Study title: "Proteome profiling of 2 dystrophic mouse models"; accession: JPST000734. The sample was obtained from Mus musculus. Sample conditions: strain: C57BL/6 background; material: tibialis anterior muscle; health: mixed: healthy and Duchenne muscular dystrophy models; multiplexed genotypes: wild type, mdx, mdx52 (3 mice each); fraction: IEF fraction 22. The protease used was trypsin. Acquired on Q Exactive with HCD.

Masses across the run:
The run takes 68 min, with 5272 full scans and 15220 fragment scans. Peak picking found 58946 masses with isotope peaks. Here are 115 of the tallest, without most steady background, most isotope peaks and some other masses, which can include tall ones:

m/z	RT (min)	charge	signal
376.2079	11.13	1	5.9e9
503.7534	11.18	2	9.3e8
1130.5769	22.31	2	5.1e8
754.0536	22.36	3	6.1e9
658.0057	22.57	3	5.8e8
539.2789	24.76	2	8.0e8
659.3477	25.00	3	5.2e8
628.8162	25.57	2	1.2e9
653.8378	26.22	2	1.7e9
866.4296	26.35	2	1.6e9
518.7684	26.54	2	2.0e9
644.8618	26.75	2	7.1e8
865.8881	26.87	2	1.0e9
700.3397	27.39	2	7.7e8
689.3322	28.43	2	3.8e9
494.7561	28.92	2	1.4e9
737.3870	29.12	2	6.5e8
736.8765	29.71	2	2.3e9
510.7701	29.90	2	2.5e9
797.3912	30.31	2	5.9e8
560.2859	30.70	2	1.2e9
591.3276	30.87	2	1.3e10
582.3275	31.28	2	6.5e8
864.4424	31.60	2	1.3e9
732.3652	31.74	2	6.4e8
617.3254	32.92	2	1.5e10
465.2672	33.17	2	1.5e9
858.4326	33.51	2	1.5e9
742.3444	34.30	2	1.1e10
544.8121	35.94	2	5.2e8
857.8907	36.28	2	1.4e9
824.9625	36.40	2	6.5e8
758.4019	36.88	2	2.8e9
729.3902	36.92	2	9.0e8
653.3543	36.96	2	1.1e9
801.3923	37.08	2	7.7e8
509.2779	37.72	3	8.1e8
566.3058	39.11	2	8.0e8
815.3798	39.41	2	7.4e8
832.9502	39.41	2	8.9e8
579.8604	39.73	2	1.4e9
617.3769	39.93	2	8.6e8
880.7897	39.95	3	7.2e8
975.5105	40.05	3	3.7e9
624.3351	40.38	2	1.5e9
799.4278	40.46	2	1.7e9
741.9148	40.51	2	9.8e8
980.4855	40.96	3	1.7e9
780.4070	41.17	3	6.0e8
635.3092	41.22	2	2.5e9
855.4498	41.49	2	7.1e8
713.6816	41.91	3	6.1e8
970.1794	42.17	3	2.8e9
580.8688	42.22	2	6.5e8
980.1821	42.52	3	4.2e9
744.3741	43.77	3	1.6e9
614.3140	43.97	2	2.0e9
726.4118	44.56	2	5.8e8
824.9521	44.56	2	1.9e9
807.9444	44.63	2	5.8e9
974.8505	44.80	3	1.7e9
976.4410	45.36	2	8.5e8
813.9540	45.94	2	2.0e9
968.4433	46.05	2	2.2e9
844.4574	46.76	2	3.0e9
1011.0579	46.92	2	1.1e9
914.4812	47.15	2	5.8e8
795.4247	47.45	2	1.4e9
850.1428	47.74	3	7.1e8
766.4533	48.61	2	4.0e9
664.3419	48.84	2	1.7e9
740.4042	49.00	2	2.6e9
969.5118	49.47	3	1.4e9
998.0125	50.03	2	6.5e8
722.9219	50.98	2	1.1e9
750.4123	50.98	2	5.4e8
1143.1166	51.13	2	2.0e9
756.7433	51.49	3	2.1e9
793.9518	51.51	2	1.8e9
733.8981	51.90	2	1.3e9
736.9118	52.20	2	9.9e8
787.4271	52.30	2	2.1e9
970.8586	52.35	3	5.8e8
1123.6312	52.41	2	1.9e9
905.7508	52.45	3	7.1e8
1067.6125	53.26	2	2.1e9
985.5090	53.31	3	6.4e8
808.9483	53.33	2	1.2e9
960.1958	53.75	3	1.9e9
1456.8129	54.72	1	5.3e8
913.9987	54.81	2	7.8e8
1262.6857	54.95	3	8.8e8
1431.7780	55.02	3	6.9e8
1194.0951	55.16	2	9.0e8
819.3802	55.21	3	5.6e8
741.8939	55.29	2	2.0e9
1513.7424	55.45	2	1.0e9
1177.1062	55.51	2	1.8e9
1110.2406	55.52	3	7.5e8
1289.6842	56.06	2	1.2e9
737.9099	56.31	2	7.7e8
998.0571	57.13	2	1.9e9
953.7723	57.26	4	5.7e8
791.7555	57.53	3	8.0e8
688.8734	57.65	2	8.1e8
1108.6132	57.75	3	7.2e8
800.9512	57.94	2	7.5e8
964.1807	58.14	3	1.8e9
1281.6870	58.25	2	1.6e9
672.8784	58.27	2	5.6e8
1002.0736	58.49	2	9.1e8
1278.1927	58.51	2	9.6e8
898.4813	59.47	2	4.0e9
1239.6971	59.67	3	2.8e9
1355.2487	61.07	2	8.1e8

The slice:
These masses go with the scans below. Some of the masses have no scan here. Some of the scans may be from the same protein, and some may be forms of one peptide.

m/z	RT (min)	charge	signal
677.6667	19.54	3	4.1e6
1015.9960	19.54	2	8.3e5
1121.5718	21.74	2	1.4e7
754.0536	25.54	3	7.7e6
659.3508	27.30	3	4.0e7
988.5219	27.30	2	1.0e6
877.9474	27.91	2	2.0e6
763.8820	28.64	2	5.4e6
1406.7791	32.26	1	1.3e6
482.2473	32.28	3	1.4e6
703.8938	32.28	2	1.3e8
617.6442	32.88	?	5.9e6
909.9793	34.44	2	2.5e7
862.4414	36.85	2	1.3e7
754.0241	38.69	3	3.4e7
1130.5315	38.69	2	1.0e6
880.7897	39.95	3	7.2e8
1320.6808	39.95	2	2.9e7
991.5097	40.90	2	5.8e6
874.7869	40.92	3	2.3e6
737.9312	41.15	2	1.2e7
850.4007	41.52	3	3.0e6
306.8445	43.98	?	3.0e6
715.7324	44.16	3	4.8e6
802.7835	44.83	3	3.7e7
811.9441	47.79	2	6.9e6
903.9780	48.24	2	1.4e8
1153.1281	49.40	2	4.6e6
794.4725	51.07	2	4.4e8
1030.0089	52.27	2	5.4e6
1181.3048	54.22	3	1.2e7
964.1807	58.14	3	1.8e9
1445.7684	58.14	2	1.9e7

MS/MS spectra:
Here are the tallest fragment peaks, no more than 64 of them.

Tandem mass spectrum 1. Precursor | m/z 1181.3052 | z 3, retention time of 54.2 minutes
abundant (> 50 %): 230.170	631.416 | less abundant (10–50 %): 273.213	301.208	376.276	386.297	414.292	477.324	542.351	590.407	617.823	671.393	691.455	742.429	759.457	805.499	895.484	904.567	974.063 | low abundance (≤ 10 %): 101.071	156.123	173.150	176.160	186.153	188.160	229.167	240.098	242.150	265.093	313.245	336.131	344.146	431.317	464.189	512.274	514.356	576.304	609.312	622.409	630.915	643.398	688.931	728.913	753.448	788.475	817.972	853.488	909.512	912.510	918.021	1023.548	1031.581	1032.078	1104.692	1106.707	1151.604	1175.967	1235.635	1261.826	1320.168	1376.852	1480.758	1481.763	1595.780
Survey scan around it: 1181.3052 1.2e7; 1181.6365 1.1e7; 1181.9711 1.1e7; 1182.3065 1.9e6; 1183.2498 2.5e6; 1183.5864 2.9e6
Candidates:
#1 [TMT6plex]-ALQEAH[Oxidation]QQTLDDLQAEEDK[TMT6plex]VNTLTK[TMT6plex] | good
Marked peaks:
  101.071 immonium Q
  230.170 whole tag
  242.150 internal LQ
  273.213 a1
  301.208 b1
  344.146 internal LDD
  376.276 y1
  386.297 a2
  414.292 b2
  477.324 y2
  512.274 b7++
  514.356 a3
  542.351 b3
  576.304 b8++
  590.407 y3
  617.823 b9-H2O++
  622.409 y7-H2O++
  631.416 y7++
  643.398 a4
  671.393 b4
  688.931 y8++
  691.455 y4
  742.429 b5
  753.448 y9++
  788.475 y5-NH3
  805.499 y5
  817.972 y10++
  853.488 y11++
  895.484 b6
  904.567 y6
  974.063 y13++
  1023.548 b7
  1031.581 y14++
  1032.078 y14++ iso1
  1151.604 b8
  1261.826 y7
  1376.852 y8
  1480.758 b11
  1481.763 b11 iso1
  1595.780 b12

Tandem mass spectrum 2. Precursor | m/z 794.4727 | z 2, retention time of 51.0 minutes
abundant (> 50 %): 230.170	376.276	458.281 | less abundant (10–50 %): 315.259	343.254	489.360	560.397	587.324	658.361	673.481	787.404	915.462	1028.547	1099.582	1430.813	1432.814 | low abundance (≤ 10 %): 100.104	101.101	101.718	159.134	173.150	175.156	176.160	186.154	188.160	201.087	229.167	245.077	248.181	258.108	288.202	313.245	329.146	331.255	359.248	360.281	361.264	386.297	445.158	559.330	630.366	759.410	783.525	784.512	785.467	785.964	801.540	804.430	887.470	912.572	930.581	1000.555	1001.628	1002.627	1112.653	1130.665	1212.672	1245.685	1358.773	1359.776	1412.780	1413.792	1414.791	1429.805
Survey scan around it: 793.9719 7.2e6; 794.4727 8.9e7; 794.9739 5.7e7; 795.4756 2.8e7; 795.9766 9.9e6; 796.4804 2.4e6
Candidates:
#1 [TMT6plex]-LDEAEQLALK[TMT6plex] | tentative
#2 [TMT6plex]-LDEAEQIALK[TMT6plex] | tentative
The sequence fits with Ile and with Leu.
Marked peaks (first sequence):
  201.087 internal EA
  230.170 whole tag
  245.077 internal DE
  258.108 internal EQ
  315.259 a1
  329.146 internal AEQ
  343.254 b1
  359.248 y1-NH3
  376.276 y1
  445.158 internal DEAE
  458.281 b2
  489.360 y2
  559.330 a3
  560.397 y3
  587.324 b3
  630.366 a4
  658.361 b4
  673.481 y4
  759.410 a5
  784.512 y5-NH3
  785.467 parent-H2O++
  785.964 parent-NH3++
  787.404 b5
  801.540 y5
  887.470 a6
  912.572 y6-H2O
  915.462 b6
  930.581 y6
  1000.555 a7
  1001.628 y7
  1002.627 y7 iso1
  1028.547 b7
  1099.582 b8
  1112.653 y8-H2O
  1130.665 y8
  1212.672 b9
  1245.685 y9

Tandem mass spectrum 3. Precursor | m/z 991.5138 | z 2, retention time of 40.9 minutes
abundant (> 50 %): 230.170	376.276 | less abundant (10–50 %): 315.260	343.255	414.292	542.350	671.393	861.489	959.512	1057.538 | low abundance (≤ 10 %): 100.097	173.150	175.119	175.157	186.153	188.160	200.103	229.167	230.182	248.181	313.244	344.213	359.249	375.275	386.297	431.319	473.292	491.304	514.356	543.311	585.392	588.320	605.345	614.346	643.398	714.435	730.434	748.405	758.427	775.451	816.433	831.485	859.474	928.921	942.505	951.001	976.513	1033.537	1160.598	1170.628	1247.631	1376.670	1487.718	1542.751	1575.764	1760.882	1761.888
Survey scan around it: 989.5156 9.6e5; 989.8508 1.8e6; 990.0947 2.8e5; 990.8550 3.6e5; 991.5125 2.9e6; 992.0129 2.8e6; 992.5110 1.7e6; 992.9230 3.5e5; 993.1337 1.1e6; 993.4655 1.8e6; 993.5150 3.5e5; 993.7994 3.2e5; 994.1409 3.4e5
Candidates:
#1 [TMT6plex]-LAQESTM[Oxidation]DIE[Methyl]NDK[TMT6plex] | good
Marked peaks:
  200.103 internal AQ
  230.170 whole tag
  315.260 a1
  343.255 b1
  359.249 y1-NH3
  376.276 y1
  386.297 a2
  414.292 b2
  473.292 y2-H2O
  491.304 y2
  514.356 a3
  542.350 b3
  588.320 y3-NH3
  605.345 y3
  643.398 a4
  671.393 b4
  730.434 a5
  748.405 y4
  758.427 b5
  859.474 b6
  861.489 y5
  942.505 b7-CH4SO
  959.512 parent-CH4SO++
  976.513 y6
  1057.538 b8-CH4SO
  1160.598 y8-CH4SO
  1170.628 b9-CH4SO
  1247.631 y9-CH4SO
  1376.670 y10-CH4SO
  1542.751 b12-CH4SO
  1575.764 y12-CH4SO

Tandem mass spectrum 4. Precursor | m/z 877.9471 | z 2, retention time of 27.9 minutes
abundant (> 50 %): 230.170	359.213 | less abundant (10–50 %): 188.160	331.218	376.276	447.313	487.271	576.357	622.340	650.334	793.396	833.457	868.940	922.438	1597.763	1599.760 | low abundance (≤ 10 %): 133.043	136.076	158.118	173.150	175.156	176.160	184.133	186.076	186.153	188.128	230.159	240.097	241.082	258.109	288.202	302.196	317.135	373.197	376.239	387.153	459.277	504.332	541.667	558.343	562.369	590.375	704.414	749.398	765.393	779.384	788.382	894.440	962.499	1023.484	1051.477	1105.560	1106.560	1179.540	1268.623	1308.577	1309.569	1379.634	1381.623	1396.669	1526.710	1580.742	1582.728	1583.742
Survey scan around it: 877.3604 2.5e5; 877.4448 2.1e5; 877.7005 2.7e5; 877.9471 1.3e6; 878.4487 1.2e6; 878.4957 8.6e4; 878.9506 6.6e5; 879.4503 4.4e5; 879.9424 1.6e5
Candidates:
#1 [TMT6plex]-EQYE[Methyl]EEQEAK[TMT6plex] | good
Marked peaks:
  136.076 immonium Y
  230.170 whole tag
  240.097 internal EQ-H2O
  258.109 internal EQ
  331.218 a1
  359.213 b1
  376.276 y1
  387.153 internal EEQ
  447.313 y2
  459.277 a2
  487.271 b2
  558.343 y3-H2O
  576.357 y3
  622.340 a3
  650.334 b3
  704.414 y4
  765.393 a4
  793.396 b4
  833.457 y5
  868.940 parent-H2O++
  894.440 a5
  922.438 b5
  962.499 y6
  1023.484 a6
  1051.477 b6
  1105.560 y7
  1179.540 b7
  1268.623 y8
  1308.577 b8
  1309.569 b8 iso1
  1396.669 y9

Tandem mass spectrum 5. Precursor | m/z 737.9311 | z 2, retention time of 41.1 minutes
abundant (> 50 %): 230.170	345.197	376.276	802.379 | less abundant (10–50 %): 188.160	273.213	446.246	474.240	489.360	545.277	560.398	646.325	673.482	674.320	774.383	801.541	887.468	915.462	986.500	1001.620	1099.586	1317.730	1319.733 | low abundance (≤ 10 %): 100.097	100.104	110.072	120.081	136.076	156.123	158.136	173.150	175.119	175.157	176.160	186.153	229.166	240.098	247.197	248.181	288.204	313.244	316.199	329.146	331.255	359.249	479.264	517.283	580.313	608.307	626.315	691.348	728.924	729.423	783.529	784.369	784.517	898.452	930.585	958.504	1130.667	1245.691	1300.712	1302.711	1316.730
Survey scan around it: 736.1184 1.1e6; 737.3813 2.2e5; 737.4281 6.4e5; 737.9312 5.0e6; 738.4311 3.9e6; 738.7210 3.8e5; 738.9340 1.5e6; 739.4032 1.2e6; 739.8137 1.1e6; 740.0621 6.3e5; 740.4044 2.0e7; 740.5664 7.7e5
Candidates:
#1 [TMT6plex]-DEAEQLALK[TMT6plex] | tentative
#2 [TMT6plex]-DEAEQIALK[TMT6plex] | tentative
The sequence fits with Ile and with Leu.
Marked peaks (first sequence):
  230.170 whole tag
  329.146 internal AEQ
  345.197 b1
  359.249 y1-NH3
  376.276 y1
  446.246 a2
  474.240 b2
  489.360 y2
  517.283 a3
  545.277 b3
  560.398 y3
  646.325 a4
  673.482 y4
  674.320 b4
  728.924 parent-H2O++
  729.423 parent-NH3++
  774.383 a5
  784.369 b5-H2O
  784.517 y5-NH3
  801.541 y5
  802.379 b5
  887.468 a6
  915.462 b6
  930.585 y6
  958.504 a7
  986.500 b7
  1001.620 y7
  1099.586 b8
  1130.667 y8

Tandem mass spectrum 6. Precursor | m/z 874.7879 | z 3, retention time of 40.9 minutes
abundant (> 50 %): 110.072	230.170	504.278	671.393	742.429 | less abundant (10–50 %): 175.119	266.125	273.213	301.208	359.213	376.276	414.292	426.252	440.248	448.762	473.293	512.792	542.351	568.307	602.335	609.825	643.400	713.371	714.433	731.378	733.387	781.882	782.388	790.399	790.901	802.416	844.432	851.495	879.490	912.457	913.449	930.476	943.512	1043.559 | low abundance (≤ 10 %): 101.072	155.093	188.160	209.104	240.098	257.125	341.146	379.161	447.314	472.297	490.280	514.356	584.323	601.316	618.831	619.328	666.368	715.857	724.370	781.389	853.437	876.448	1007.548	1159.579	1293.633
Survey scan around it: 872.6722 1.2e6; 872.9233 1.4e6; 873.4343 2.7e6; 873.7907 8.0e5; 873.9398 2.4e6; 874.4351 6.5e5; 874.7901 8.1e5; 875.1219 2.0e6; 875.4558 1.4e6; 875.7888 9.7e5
Against scan 1, the neutral mass is about 919.55 Da lighter. Recurring here: scan 1's b1, b2, b3, b4, b5 and y1.
Candidates:
#1 [TMT6plex]-ALQEAHQQTLDDLQAEED[Dehydrated]K[TMT6plex] | good
Marked peaks:
  101.072 immonium Q
  110.072 immonium H
  209.104 internal AH
  230.170 whole tag
  257.125 internal QQ
  266.125 internal HQ
  273.213 a1
  301.208 b1
  376.276 y1
  414.292 b2
  440.248 b6++
  473.293 y2
  504.278 b7++
  514.356 a3
  542.351 b3
  568.307 b8++
  584.323 y3-H2O
  602.335 y3
  609.825 b9-H2O++
  618.831 b9++
  619.328 b9++ iso1
  643.400 a4
  666.368 b10-H2O++
  671.393 b4
  713.371 y4-H2O
  714.433 a5
  724.370 b11-NH3++
  731.378 y4
  742.429 b5
  781.389 b12-H2O++
  781.882 b12-NH3++
  782.388 b12-NH3++ iso1
  790.399 b12++
  790.901 b12++ iso1
  802.416 y5
  851.495 a6
  879.490 b6
  912.457 y6-H2O
  913.449 y6-NH3
  930.476 y6
  1007.548 b7
  1043.559 y7

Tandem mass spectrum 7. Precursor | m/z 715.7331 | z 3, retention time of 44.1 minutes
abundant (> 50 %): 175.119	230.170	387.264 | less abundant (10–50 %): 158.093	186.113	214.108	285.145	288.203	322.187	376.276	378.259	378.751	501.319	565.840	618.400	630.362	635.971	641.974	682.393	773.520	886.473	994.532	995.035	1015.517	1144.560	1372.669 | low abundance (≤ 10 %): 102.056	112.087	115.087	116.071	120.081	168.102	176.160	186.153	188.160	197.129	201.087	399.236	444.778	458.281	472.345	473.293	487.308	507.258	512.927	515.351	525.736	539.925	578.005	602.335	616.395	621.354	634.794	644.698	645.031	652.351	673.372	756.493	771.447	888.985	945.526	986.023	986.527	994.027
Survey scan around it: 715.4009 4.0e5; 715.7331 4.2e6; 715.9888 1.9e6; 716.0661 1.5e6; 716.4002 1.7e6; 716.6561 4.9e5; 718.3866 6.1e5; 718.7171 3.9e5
Candidates:
#1 [TMT6plex]-IAEK[Succinyl]DEEIDQLK[TMT6plex]R | good
Marked peaks:
  102.056 immonium E
  112.087 immonium R-NH3
  158.093 y1-NH3
  175.119 y1
  230.170 whole tag
  378.751 y4-NH3++
  387.264 y4++
  444.778 y5++
  501.319 y6++
  515.351 y2-NH3
  565.840 y7++
  621.354 y8-H2O++
  630.362 y8++
  756.493 y4-NH3
  771.447 b4
  773.520 y4
  886.473 b5
  1015.517 b6
  1144.560 b7
  1372.669 b9

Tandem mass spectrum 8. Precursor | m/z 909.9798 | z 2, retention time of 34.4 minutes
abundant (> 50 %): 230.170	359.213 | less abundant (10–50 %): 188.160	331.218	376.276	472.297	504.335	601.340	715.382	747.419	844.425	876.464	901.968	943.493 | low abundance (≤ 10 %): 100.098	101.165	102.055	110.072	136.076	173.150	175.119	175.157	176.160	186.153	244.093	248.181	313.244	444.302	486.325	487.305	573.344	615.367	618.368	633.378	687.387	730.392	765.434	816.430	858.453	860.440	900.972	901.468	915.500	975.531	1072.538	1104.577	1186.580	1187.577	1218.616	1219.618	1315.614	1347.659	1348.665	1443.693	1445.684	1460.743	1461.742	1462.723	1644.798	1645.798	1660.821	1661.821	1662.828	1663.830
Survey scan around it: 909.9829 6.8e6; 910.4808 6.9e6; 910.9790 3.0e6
Candidates:
#1 [TMT6plex]-ELENEVENEQK[TMT6plex] | firm
Marked peaks:
  102.055 immonium E
  230.170 whole tag
  244.093 internal EN
  331.218 a1
  359.213 b1
  376.276 y1
  444.302 a2
  472.297 b2
  486.325 y2-H2O
  487.305 y2-NH3
  504.335 y2
  573.344 a3
  601.340 b3
  615.367 y3-H2O
  633.378 y3
  687.387 a4
  715.382 b4
  730.392 y4-NH3
  747.419 y4
  816.430 a5
  844.425 b5
  858.453 y5-H2O
  876.464 y5
  900.972 parent-H2O++
  901.468 parent-NH3++
  901.968 parent-NH3++ iso1
  915.500 a6
  943.493 b6
  975.531 y6
  1072.538 b7
  1104.577 y7
  1186.580 b8
  1187.577 b8 iso1
  1218.616 y8
  1219.618 y8 iso1
  1315.614 b9
  1347.659 y9
  1348.665 y9 iso1
  1443.693 b10
  1460.743 y10
  1461.742 y10 iso1

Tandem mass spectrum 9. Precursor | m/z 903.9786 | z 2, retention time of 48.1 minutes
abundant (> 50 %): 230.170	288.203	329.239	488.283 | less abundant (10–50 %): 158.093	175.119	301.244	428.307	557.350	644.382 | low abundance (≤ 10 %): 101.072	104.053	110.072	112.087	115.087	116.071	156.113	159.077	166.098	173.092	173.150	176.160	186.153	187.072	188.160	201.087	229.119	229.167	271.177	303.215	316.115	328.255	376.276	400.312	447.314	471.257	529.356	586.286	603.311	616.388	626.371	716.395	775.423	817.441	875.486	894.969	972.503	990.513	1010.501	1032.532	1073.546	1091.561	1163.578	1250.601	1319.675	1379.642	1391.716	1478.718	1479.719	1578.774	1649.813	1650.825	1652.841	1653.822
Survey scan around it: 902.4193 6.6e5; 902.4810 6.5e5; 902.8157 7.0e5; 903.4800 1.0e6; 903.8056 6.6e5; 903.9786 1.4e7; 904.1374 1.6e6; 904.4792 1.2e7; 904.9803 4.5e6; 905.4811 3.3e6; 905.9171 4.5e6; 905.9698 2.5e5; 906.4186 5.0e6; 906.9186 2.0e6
Candidates:
#1 [TMT6plex]-VVESMQSTLDAEIR | firm
Marked peaks:
  101.072 immonium Q
  104.053 immonium M
  112.087 immonium R-NH3
  158.093 y1-NH3
  159.077 internal DA-CO
  173.092 internal AE-CO
  175.119 y1
  187.072 internal DA
  201.087 internal AE
  229.119 internal VE
  230.170 whole tag
  271.177 y2-NH3
  288.203 y2
  301.244 a1
  316.115 internal DAE
  329.239 b1
  400.312 a2
  428.307 b2
  471.257 y4-NH3
  488.283 y4
  529.356 a3
  557.350 b3
  586.286 y5-NH3
  603.311 y5
  616.388 a4
  626.371 b4-H2O
  644.382 b4
  716.395 y6
  775.423 b5
  817.441 y7
  894.969 parent-H2O++
  972.503 b7-H2O
  990.513 b7
  1032.532 y9
  1073.546 b8-H2O
  1091.561 b8
  1163.578 y10
  1250.601 y11
  1319.675 b10
  1379.642 y12
  1478.718 y13
  1479.719 y13 iso1

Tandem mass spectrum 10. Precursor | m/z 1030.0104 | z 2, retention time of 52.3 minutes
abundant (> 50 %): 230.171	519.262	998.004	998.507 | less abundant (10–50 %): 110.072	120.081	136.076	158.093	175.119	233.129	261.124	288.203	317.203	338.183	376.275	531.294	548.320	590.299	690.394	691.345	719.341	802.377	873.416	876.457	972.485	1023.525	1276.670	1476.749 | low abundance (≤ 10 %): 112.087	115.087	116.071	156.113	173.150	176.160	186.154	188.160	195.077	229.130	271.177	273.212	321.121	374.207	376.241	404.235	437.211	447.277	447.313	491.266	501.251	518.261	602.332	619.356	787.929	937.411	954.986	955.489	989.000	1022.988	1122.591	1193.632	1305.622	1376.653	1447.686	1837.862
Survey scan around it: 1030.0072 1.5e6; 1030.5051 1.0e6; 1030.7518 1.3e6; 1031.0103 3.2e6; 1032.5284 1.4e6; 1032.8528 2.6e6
Candidates:
#1 [TMT6plex]-SSDAEM[Oxidation]AVFGEAAPYLR | firm
Marked peaks:
  112.087 immonium R-NH3
  120.081 immonium F
  136.076 immonium Y
  158.093 y1-NH3
  175.119 y1
  230.171 whole tag
  233.129 internal PY-CO
  261.124 internal PY
  271.177 y2-NH3
  288.203 y2
  317.203 b1
  374.207 internal PYL
  376.241 a2
  404.235 b2
  491.266 a3
  501.251 b3-H2O
  519.262 b3
  531.294 y4-NH3
  548.320 y4
  590.299 b4
  602.332 y5-NH3
  619.356 y5
  690.394 y6
  691.345 a5
  719.341 b5
  802.377 b6-CH4SO
  873.416 b7-CH4SO
  876.457 y8
  937.411 b7
  972.485 b8-CH4SO
  998.004 parent-CH4SO++
  998.507 parent-CH4SO++ iso1
  1023.525 y9
  1122.591 y10
  1193.632 y11
  1276.670 y12-CH4SO
  1305.622 b11-CH4SO
  1376.653 b12-CH4SO
  1447.686 b13-CH4SO
  1476.749 y14-CH4SO

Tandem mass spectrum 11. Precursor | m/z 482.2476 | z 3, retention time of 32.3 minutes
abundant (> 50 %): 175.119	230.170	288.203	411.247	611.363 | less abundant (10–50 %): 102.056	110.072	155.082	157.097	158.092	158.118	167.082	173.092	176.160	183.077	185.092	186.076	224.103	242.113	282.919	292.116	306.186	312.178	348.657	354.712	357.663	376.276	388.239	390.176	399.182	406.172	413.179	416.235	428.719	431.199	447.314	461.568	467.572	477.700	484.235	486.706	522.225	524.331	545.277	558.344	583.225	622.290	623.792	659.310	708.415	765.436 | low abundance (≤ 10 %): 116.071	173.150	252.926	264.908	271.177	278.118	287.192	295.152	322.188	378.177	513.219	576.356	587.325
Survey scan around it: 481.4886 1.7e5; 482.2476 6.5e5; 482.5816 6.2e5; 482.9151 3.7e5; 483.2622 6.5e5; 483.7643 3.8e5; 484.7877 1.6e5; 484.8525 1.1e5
Candidates:
#1 [TMT6plex]-TEELEEAK[TMT6plex] and a calcium ion in place of two protons (+37.947 Da), position not fixed by the fragments | tentative
Marked peaks:
  102.056 immonium E
  230.170 whole tag
  376.276 y1
  428.719 y5++
  447.314 y2
  484.235 y6-H2O++
  558.344 y3-H2O
  576.356 y3

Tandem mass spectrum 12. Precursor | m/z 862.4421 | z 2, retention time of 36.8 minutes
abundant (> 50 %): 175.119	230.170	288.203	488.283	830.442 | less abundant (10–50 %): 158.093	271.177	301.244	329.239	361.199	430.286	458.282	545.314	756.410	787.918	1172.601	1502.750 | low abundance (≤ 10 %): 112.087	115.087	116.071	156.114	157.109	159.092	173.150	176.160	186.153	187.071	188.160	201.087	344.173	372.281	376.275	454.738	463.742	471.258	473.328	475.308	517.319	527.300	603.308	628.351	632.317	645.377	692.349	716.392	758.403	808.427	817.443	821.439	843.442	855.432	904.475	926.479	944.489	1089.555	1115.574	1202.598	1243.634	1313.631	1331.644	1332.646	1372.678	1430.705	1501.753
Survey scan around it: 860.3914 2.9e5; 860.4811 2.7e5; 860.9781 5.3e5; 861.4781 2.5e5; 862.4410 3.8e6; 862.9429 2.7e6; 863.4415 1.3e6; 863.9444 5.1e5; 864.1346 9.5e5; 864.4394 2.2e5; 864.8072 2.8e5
Compared with scan 9, the neutral mass is about 83.07 Da lighter. Recurring here: that scan's b1, y1, y2, y4, y5, y6 and y7. Moved by the same mass: scan 9's b5 to 692.349 (b4 here).
Candidates:
#1 [TMT6plex]-VESM[Oxidation]QSTLDAEIR | firm
Marked peaks:
  112.087 immonium R-NH3
  157.109 y1-H2O
  158.093 y1-NH3
  175.119 y1
  187.071 internal DA
  201.087 internal AE
  230.170 whole tag
  271.177 y2-NH3
  288.203 y2
  301.244 a1
  329.239 b1
  430.286 a2
  458.282 b2
  471.258 y4-NH3
  488.283 y4
  517.319 a3
  527.300 b3-H2O
  545.314 b3
  603.308 y5
  628.351 b4-CH4SO
  692.349 b4
  716.392 y6
  756.410 b5-CH4SO
  817.443 y7
  830.442 parent-CH4SO++
  843.442 b6-CH4SO
  904.475 y8
  944.489 b7-CH4SO
  1115.574 y10-CH4SO
  1172.601 b9-CH4SO
  1202.598 y11-CH4SO
  1243.634 b10-CH4SO
  1331.644 y12-CH4SO
  1332.646 y12-CH4SO iso1
  1372.678 b11-CH4SO

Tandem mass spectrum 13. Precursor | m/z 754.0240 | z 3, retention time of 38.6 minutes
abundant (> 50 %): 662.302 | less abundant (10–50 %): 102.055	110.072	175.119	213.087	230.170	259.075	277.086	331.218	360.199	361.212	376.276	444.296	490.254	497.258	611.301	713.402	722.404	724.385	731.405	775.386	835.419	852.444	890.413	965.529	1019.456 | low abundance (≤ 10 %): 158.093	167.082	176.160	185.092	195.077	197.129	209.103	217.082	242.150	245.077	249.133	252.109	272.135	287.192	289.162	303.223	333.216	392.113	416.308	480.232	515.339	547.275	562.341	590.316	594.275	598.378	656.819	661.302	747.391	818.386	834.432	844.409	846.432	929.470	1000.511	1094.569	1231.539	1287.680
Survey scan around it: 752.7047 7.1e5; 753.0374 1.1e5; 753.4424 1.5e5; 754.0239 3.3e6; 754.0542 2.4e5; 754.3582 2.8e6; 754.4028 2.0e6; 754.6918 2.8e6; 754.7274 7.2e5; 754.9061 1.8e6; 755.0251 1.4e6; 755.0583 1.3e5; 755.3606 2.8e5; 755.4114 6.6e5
Candidates:
#1 [TMT6plex]-MEGDLN[Deamidated]EM[Oxidation]EIQLNHANR | firm
Marked peaks:
  102.055 immonium E
  110.072 immonium H
  158.093 y1-NH3
  175.119 y1
  209.103 internal HA
  217.082 internal N[Deamidated]E-CO
  230.170 whole tag
  242.150 internal IQ
  245.077 internal N[Deamidated]E
  249.133 y4++
  252.109 internal NH
  259.075 internal EM[Oxidation]-H2O
  272.135 y2-NH3
  277.086 internal EM[Oxidation]
  289.162 y2
  333.216 a1
  360.199 y3
  361.212 b1
  392.113 internal N[Deamidated]EM[Oxidation]
  480.232 y4-NH3
  490.254 b2
  497.258 y4
  547.275 b3
  594.275 y5-NH3
  611.301 y5
  662.302 b4
  724.385 y6
  747.391 a5
  775.386 b5
  835.419 y7-NH3
  852.444 y7
  890.413 b6
  965.529 y8
  1019.456 b7
  1094.569 y9
  1231.539 b9-CH4SO

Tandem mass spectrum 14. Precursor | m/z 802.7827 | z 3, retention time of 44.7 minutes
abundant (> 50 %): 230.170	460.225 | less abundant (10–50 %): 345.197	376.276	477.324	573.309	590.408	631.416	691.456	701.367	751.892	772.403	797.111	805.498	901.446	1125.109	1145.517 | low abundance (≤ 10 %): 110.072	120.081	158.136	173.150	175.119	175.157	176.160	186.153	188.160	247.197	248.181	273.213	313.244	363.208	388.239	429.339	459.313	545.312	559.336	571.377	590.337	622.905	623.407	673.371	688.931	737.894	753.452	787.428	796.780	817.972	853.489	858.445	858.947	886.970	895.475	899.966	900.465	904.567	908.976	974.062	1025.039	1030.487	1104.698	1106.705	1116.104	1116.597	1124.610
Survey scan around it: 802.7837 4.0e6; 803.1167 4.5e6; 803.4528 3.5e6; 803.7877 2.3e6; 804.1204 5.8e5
Relative to scan 1, this peptide measures about 1135.57 Da lighter. Shared peaks include scan 1's y5, y6, y7++, y8++, y9++, y10++, y11++ and y13++. Moved by the same mass: scan 1's b11 to 345.197 (b1 here), b12 to 460.225 (b2 here).
Candidates:
#1 [TMT6plex]-DDLQAEEDK[TMT6plex]VNTLTK[TMT6plex] | firm
Marked peaks:
  230.170 whole tag
  345.197 b1
  376.276 y1
  459.313 y2-H2O
  460.225 b2
  477.324 y2
  545.312 a3
  571.377 internal K[TMT6plex]VN
  573.309 b3
  590.408 y3
  622.905 y7-NH3++
  623.407 y7-NH3++ iso1
  631.416 y7++
  673.371 a4
  688.931 y8++
  691.456 y4
  701.367 b4
  751.892 b9++
  753.452 y9++
  772.403 b5
  796.780 parent-H2O+++
  797.111 parent-NH3+++
  805.498 y5
  817.972 y10++
  853.489 y11++
  858.445 b11++
  858.947 b11++ iso1
  899.966 b12-H2O++
  900.465 b12-NH3++
  901.446 b6
  904.567 y6
  908.976 b12++
  974.062 y13++
  1030.487 b7
  1145.517 b8

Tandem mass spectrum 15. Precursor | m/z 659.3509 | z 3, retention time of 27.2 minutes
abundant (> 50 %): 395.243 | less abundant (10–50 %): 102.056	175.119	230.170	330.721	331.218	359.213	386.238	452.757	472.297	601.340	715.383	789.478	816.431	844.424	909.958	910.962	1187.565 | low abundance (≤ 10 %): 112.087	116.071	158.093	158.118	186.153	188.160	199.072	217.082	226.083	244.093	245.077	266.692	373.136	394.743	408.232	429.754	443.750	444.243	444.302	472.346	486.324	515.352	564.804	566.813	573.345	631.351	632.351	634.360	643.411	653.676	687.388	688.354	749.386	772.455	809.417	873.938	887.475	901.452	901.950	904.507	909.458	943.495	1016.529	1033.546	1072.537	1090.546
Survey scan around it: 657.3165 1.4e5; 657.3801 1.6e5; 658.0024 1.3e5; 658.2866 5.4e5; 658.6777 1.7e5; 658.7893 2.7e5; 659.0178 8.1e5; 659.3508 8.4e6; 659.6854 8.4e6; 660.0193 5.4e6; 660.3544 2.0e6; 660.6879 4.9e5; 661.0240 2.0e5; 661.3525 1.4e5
Compared with scan 8, this peptide measures about 157.09 Da heavier. Shared peaks include scan 8's b1, b2, b3, b4, b5, b6 and b7. Shifted by that mass: scan 8's y4 to 904.507 (y5 here), y5 to 1033.546 (y6 here).
Candidates:
#1 [TMT6plex]-ELENEVEN[Deamidated]EQK[TMT6plex]R | firm
Marked peaks:
  102.056 immonium E
  112.087 immonium R-NH3
  158.093 y1-NH3
  175.119 y1
  217.082 internal EN[Deamidated]-CO
  226.083 internal EN-H2O
  230.170 whole tag
  244.093 internal EN
  245.077 internal EN[Deamidated]
  266.692 y2++
  330.721 y3++
  331.218 a1
  359.213 b1
  373.136 internal ENE
  386.238 y4-H2O++
  395.243 y4++
  443.750 y5-H2O++
  444.243 y5-NH3++
  444.302 a2
  452.757 y5++
  472.297 b2
  486.324 internal QK[TMT6plex]
  515.352 y2-NH3
  566.813 y7++
  573.345 a3
  601.340 b3
  643.411 y3-NH3
  653.676 parent-NH3+++
  687.388 a4
  688.354 y9++
  715.383 b4
  772.455 y4-NH3
  789.478 y4
  809.417 y11++
  816.431 a5
  844.424 b5
  887.475 y5-NH3
  904.507 y5
  943.495 b6
  1016.529 y6-NH3
  1033.546 y6
  1072.537 b7
  1187.565 b8

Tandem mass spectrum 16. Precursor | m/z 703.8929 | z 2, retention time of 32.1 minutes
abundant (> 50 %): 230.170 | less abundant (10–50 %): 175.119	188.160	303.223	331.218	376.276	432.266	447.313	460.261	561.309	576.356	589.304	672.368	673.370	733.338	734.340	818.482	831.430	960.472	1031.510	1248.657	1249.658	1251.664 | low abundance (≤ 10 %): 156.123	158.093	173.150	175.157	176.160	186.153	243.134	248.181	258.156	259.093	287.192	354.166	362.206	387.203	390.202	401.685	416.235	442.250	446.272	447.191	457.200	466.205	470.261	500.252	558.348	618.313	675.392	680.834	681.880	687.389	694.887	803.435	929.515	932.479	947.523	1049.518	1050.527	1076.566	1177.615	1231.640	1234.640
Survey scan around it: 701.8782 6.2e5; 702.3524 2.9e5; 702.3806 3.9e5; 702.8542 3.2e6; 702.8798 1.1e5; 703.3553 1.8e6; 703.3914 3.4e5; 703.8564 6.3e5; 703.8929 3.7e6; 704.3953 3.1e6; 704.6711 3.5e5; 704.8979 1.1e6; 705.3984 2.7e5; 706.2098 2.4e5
Candidates:
#1 [TMT6plex]-TEELEEAK[TMT6plex] | firm
Marked peaks:
  230.170 whole tag
  243.134 internal EL
  259.093 internal EE
  303.223 a1
  331.218 b1
  376.276 y1
  432.266 a2
  442.250 b2-H2O
  447.313 y2
  460.261 b2
  558.348 y3-H2O
  561.309 a3
  576.356 y3
  589.304 b3
  687.389 y4-H2O
  694.887 parent-H2O++
  803.435 a5
  818.482 y5
  831.430 b5
  929.515 y6-H2O
  932.479 a6
  947.523 y6
  960.472 b6
  1031.510 b7
  1076.566 y7

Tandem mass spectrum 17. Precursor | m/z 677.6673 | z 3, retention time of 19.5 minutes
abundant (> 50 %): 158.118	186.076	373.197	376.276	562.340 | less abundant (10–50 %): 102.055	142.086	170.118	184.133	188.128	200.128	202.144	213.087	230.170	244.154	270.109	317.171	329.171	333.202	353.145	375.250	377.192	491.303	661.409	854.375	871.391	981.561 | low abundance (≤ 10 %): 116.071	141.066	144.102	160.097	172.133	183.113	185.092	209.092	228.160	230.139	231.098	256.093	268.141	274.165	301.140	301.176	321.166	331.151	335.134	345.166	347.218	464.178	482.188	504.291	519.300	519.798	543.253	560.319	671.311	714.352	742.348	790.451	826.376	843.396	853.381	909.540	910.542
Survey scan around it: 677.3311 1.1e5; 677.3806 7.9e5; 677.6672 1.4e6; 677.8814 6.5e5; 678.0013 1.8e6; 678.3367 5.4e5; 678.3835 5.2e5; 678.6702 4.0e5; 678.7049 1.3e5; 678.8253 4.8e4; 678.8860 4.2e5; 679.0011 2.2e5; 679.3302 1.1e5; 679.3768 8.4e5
Candidates:
#1 QREEQAEPDGTEVADK[TMT6plex] | firm
Marked peaks:
  102.055 immonium E
  230.170 whole tag
  268.141 b2-NH3
  270.109 internal PDG
  376.276 y1
  491.303 y2
  543.253 b4
  562.340 y3
  661.409 y4
  671.311 b5
  714.352 a6
  742.348 b6
  790.451 y5
  843.396 a7
  853.381 b7-H2O
  871.391 b7

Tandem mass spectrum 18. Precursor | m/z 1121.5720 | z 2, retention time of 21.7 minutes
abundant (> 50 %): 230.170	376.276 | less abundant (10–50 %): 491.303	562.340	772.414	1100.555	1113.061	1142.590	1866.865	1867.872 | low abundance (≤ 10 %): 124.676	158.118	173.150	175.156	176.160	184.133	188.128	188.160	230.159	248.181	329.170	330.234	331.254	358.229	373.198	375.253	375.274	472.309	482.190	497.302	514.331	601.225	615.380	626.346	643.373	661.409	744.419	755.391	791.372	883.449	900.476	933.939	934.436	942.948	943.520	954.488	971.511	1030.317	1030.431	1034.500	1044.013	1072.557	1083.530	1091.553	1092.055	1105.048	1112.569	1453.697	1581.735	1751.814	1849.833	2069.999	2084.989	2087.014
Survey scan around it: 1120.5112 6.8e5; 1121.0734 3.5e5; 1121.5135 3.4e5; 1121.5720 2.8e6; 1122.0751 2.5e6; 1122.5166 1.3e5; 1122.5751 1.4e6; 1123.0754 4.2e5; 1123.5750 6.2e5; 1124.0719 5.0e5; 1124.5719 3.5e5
Compared with scan 17, this peptide measures about 211.15 Da heavier. The peaks in common include that scan's y1, y2, y3 and y4.
Candidates:
#1 [TMT6plex]-QREEQAEPD[Dehydrated]GTEVADK[TMT6plex] | fair
#2 [TMT6plex]-QREEQAEPDGT[Dehydrated]EVADK[TMT6plex] | speculative
#3 [TMT6plex]-QREEQAEPDGTE[Dehydrated]VADK[TMT6plex] | speculative
These differ only in where the modification sits.
Marked peaks (first sequence):
  230.170 whole tag
  330.234 a1
  358.229 b1
  376.276 y1
  482.190 internal PD[Dehydrated]GTE
  491.303 y2
  497.302 b2-NH3
  514.331 b2
  562.340 y3
  615.380 a3
  626.346 b3-NH3
  643.373 b3
  661.409 y4
  744.419 a4
  755.391 b4-NH3
  772.414 b4
  791.372 b12++
  883.449 b5-NH3
  900.476 b5
  933.939 b15++
  934.436 b15++ iso1
  943.520 a6
  954.488 b6-NH3
  971.511 b6
  1072.557 a7
  1083.530 b7-NH3
  1100.555 b7
  1112.569 parent-H2O++
  1113.061 parent-NH3++
  1142.590 y9
  1453.697 y12-NH3
  1581.735 b12
  1849.833 b15-NH3
  1866.865 b15
  1867.872 y15-NH3

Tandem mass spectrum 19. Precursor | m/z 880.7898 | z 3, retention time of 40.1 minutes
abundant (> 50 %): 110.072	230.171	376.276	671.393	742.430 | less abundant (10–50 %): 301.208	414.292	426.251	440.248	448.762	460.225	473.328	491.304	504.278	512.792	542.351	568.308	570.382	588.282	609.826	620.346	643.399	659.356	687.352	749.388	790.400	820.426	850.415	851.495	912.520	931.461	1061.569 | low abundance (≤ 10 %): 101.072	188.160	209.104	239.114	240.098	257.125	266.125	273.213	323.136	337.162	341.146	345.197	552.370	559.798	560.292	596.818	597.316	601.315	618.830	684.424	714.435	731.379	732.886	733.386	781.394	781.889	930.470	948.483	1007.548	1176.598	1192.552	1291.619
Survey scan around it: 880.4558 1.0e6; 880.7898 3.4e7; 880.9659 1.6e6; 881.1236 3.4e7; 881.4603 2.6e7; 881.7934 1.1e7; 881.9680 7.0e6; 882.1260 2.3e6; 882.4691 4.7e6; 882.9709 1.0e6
Against scan 6, this peptide measures about 18.01 Da heavier. Shared peaks include scan 6's b5, b6++, b7, b7++, b8++, b9++, b12++ and y1. Moved by the same mass: that scan's y2 to 491.304, y3 to 620.346, y4 to 749.388, y5 to 820.426, y6 to 948.483.
Candidates:
#1 [TMT6plex]-ALQEAHQQTLDDLQAEEDK[TMT6plex] | firm
Marked peaks:
  101.072 immonium Q
  110.072 immonium H
  209.104 internal AH
  230.171 whole tag
  257.125 internal QQ
  266.125 internal HQ
  273.213 a1
  301.208 b1
  337.162 internal AHQ
  376.276 y1
  414.292 b2
  440.248 b6++
  491.304 y2
  504.278 b7++
  542.351 b3
  559.798 b8-NH3++
  568.308 b8++
  609.826 b9-H2O++
  618.830 b9++
  620.346 y3
  643.399 a4
  671.393 b4
  714.435 a5
  731.379 y4-H2O
  732.886 b11++
  733.386 b11++ iso1
  742.430 b5
  749.388 y4
  781.394 b12-H2O++
  781.889 b12-NH3++
  790.400 b12++
  820.426 y5
  930.470 y6-H2O
  931.461 y6-NH3
  948.483 y6
  1007.548 b7
  1061.569 y7
  1176.598 y8
  1291.619 y9
Further peaks fit a co-eluting peptide: [TMT6plex]-DDQVYPMNPPK[TMT6plex] (2+), giving b2 460.225, y2 473.328, y3 570.382, b3 588.282, y4 684.424, b4 687.352, b5 850.415, y6 912.520, b8 1192.552

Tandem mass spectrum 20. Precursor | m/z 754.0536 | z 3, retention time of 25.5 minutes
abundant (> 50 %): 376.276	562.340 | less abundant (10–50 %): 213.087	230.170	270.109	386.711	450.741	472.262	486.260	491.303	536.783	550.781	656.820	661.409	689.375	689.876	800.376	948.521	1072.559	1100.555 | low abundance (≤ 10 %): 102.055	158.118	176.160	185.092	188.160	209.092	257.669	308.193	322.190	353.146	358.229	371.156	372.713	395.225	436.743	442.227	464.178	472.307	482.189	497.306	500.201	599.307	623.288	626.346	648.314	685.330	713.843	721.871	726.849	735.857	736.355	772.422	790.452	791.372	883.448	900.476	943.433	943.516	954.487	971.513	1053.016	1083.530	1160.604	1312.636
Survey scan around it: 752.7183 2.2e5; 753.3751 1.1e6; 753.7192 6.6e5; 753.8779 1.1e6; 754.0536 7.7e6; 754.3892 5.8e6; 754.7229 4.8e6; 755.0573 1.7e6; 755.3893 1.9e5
Compared with scan 17, the neutral mass is about 229.16 Da heavier. Recurring here: scan 17's y1, y2, y3, y4 and y5. Moved by the same mass: that scan's b4 to 772.422, b5 to 900.476, b6 to 971.513, b7 to 1100.555.
Candidates:
#1 [TMT6plex]-QREEQAEPDGTEVADK[TMT6plex] | firm
Marked peaks:
  102.055 immonium E
  185.092 internal PD-CO
  213.087 internal PD
  230.170 whole tag
  257.669 b2++
  270.109 internal PDG
  322.190 b3++
  358.229 b1
  371.156 internal PDGT
  376.276 y1
  386.711 b4++
  442.227 b5-NH3++
  450.741 b5++
  486.260 b6++
  491.303 y2
  497.306 b2-NH3
  500.201 internal PDGTE
  550.781 b7++
  562.340 y3
  599.307 b8++
  626.346 b3-NH3
  648.314 b9-NH3++
  656.820 b9++
  661.409 y4
  685.330 b10++
  726.849 b11-H2O++
  735.857 b11++
  736.355 y12-NH3++
  772.422 b4
  790.452 y5
  791.372 b12-H2O++
  800.376 b12++
  883.448 b5-NH3
  900.476 b5
  943.516 a6
  948.521 y7
  954.487 b6-NH3
  971.513 b6
  1072.559 a7
  1083.530 b7-NH3
  1100.555 b7
  1160.604 y9
  1312.636 b9

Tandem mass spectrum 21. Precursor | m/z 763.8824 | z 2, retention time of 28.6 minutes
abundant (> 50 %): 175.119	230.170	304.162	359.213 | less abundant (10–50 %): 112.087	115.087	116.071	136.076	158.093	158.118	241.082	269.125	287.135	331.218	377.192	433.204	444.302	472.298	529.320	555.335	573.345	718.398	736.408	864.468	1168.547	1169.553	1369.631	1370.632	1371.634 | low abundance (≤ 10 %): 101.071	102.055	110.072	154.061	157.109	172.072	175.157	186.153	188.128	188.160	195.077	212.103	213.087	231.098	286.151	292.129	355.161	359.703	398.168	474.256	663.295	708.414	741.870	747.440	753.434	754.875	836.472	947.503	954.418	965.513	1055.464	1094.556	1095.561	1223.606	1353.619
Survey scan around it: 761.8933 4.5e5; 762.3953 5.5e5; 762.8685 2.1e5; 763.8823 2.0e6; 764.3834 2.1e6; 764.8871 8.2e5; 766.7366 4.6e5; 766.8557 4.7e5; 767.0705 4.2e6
Candidates: no confident match

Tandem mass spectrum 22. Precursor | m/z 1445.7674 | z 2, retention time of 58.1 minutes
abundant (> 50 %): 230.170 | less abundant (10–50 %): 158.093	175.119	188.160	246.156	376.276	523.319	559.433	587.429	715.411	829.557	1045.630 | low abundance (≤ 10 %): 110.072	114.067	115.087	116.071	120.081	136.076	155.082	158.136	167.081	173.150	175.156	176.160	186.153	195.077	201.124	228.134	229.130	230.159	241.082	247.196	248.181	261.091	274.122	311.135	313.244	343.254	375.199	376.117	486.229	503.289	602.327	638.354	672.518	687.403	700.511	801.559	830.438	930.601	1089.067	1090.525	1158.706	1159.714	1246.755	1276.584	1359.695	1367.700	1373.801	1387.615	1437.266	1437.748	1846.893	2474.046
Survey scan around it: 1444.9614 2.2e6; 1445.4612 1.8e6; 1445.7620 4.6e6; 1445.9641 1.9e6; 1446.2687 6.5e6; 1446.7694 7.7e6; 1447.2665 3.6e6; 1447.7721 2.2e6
Candidates:
#1 [TMT6plex]-K[TMT6plex]LETDISQIQGEMEDIVQEAR | firm
Marked peaks:
  158.093 y1-NH3
  175.119 y1
  201.124 internal IS
  228.134 internal VQ
  229.130 y2-NH3
  230.170 whole tag
  246.156 y2
  261.091 internal EM
  375.199 y3
  376.117 internal MED
  486.229 y4-NH3
  559.433 a1
  587.429 b1
  602.327 y5
  672.518 a2
  700.511 b2
  715.411 y6
  801.559 a3
  829.557 b3
  830.438 y7
  930.601 b4
  1045.630 b5
  1090.525 y9
  1158.706 b6
  1276.584 y11
  1373.801 b8
  1387.615 y12-NH3
  1437.266 parent-NH3++

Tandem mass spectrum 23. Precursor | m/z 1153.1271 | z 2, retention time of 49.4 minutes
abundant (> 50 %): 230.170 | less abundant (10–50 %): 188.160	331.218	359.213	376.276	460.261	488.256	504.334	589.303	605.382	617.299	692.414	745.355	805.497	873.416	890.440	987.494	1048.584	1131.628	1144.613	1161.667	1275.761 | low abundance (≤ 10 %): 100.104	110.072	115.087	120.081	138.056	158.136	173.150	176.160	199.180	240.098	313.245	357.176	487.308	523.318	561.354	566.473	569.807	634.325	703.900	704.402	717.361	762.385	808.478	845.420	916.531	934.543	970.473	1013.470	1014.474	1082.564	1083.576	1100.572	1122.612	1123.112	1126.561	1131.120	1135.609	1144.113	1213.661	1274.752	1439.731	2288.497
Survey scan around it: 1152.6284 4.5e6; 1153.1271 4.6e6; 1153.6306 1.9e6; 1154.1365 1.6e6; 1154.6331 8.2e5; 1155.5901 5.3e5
Candidates:
#1 [TMT6plex]-EEEQQ[Deamidated]RLINELSTQK[TMT6plex] as its M+1 isotope | fair
#2 [TMT6plex]-EEEQ[Deamidated]QRLINELSTQK[TMT6plex] as its M+1 isotope | speculative
Marked peaks (first sequence):
  230.170 whole tag
  331.218 a1
  357.176 internal INE
  359.213 b1
  376.276 y1
  460.261 a2
  487.308 y2-NH3
  488.256 b2
  504.334 y2
  589.303 a3
  605.382 y3
  617.299 b3
  692.414 y4
  717.361 a4
  745.355 b4
  805.497 y5
  916.531 y6-H2O
  934.543 y6
  1013.470 b6-NH3
  1014.474 b6-NH3 iso1
  1048.584 y7
  1126.561 b7-NH3
  1144.113 parent-NH3++
  1144.613 parent-NH3++ iso1
  1161.667 y8
  1274.752 y9
  1275.761 y9 iso1

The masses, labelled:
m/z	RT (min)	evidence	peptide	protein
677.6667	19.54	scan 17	QREEQAEPDGTEVADK[TMT6plex]	Myh4 (or a close relative)
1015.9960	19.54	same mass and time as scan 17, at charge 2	QREEQAEPDGTEVADK[TMT6plex]	Myh4 (or a close relative)
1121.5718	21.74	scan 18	[TMT6plex]-QREEQAEPD[Dehydrated]GTEVADK[TMT6plex] (site uncertain)	Myh4 (or a close relative)
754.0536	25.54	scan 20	[TMT6plex]-QREEQAEPDGTEVADK[TMT6plex]	Myh4 (or a close relative)
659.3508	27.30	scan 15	[TMT6plex]-ELENEVEN[Deamidated]EQK[TMT6plex]R	Myh4
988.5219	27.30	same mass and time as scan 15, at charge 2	[TMT6plex]-ELENEVEN[Deamidated]EQK[TMT6plex]R	Myh4
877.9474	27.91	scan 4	[TMT6plex]-EQYE[Methyl]EEQEAK[TMT6plex]	Myh4 (or a close relative)
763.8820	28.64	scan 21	unknown	-
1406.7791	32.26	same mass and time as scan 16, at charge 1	[TMT6plex]-TEELEEAK[TMT6plex]	Myh4 (or a close relative)
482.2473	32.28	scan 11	[TMT6plex]-TEELEEAK[TMT6plex] plus a calcium ion in place of two protons (+37.947 Da), site not determined (only a guess)	Myh4 (or a close relative), if the peptide is right
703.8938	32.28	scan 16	[TMT6plex]-TEELEEAK[TMT6plex]	Myh4 (or a close relative)
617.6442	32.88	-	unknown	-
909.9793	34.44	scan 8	[TMT6plex]-ELENEVENEQK[TMT6plex]	Myh4
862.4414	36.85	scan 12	[TMT6plex]-VESM[Oxidation]QSTLDAEIR	Myh4 (or a close relative)
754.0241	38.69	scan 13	[TMT6plex]-MEGDLN[Deamidated]EM[Oxidation]EIQLNHANR	Myh4 (or a close relative)
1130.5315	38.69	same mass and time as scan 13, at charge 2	[TMT6plex]-MEGDLN[Deamidated]EM[Oxidation]EIQLNHANR	Myh4 (or a close relative)
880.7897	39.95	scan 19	[TMT6plex]-ALQEAHQQTLDDLQAEEDK[TMT6plex]	Myh4 (or a close relative)
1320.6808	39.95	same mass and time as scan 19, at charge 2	[TMT6plex]-ALQEAHQQTLDDLQAEEDK[TMT6plex]	Myh4 (or a close relative)
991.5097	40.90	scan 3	[TMT6plex]-LAQESTM[Oxidation]DIE[Methyl]NDK[TMT6plex]	Myh4 (or a close relative)
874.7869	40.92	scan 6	[TMT6plex]-ALQEAHQQTLDDLQAEED[Dehydrated]K[TMT6plex]	Myh4 (or a close relative)
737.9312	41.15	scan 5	[TMT6plex]-DEAEQLALK[TMT6plex] (I or L uncertain)	Myh4 (or a close relative)
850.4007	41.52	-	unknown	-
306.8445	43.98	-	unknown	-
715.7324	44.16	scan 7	[TMT6plex]-IAEK[Succinyl]DEEIDQLK[TMT6plex]R	Myh4 (or a close relative)
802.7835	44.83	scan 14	[TMT6plex]-DDLQAEEDK[TMT6plex]VNTLTK[TMT6plex]	Myh4 (or a close relative)
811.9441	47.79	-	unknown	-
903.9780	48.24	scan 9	[TMT6plex]-VVESMQSTLDAEIR	Myh4 (or a close relative)
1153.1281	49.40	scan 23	[TMT6plex]-EEEQQ[Deamidated]RLINELSTQK[TMT6plex] as its M+1 isotope (uncertain)	Myh4
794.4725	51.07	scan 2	[TMT6plex]-LDEAEQLALK[TMT6plex] (I or L uncertain)	Myh4 (or a close relative)
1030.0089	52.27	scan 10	[TMT6plex]-SSDAEM[Oxidation]AVFGEAAPYLR	Myh4 (or a close relative)
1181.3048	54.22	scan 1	[TMT6plex]-ALQEAH[Oxidation]QQTLDDLQAEEDK[TMT6plex]VNTLTK[TMT6plex]	Myh4 (or a close relative)
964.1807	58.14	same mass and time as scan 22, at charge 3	[TMT6plex]-K[TMT6plex]LETDISQIQGEMEDIVQEAR	Myh4 (or a close relative)
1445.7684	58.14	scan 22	[TMT6plex]-K[TMT6plex]LETDISQIQGEMEDIVQEAR	Myh4 (or a close relative)

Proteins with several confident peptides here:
- Scans 1, 2, 3, 4, 5, 6, 7, 8, 9, 10, 12, 13, 14, 15, 16, 17, 18, 19, 20, 22 and 23: 18 peptides of Myosin-4 (Myh4, Q5SX39). These scans cover residues 2-18, 371-386, 1002-1026, 1065-1077, 1267-1281, 1349-1358, 1387-1394, 1580-1592, 1597-1610, 1622-1638, 1733-1753, 1801-1810 and 1825-1836 of its 1939 residues. 15 of the peptides could also come from a close relative. Scan 11 may belong here too.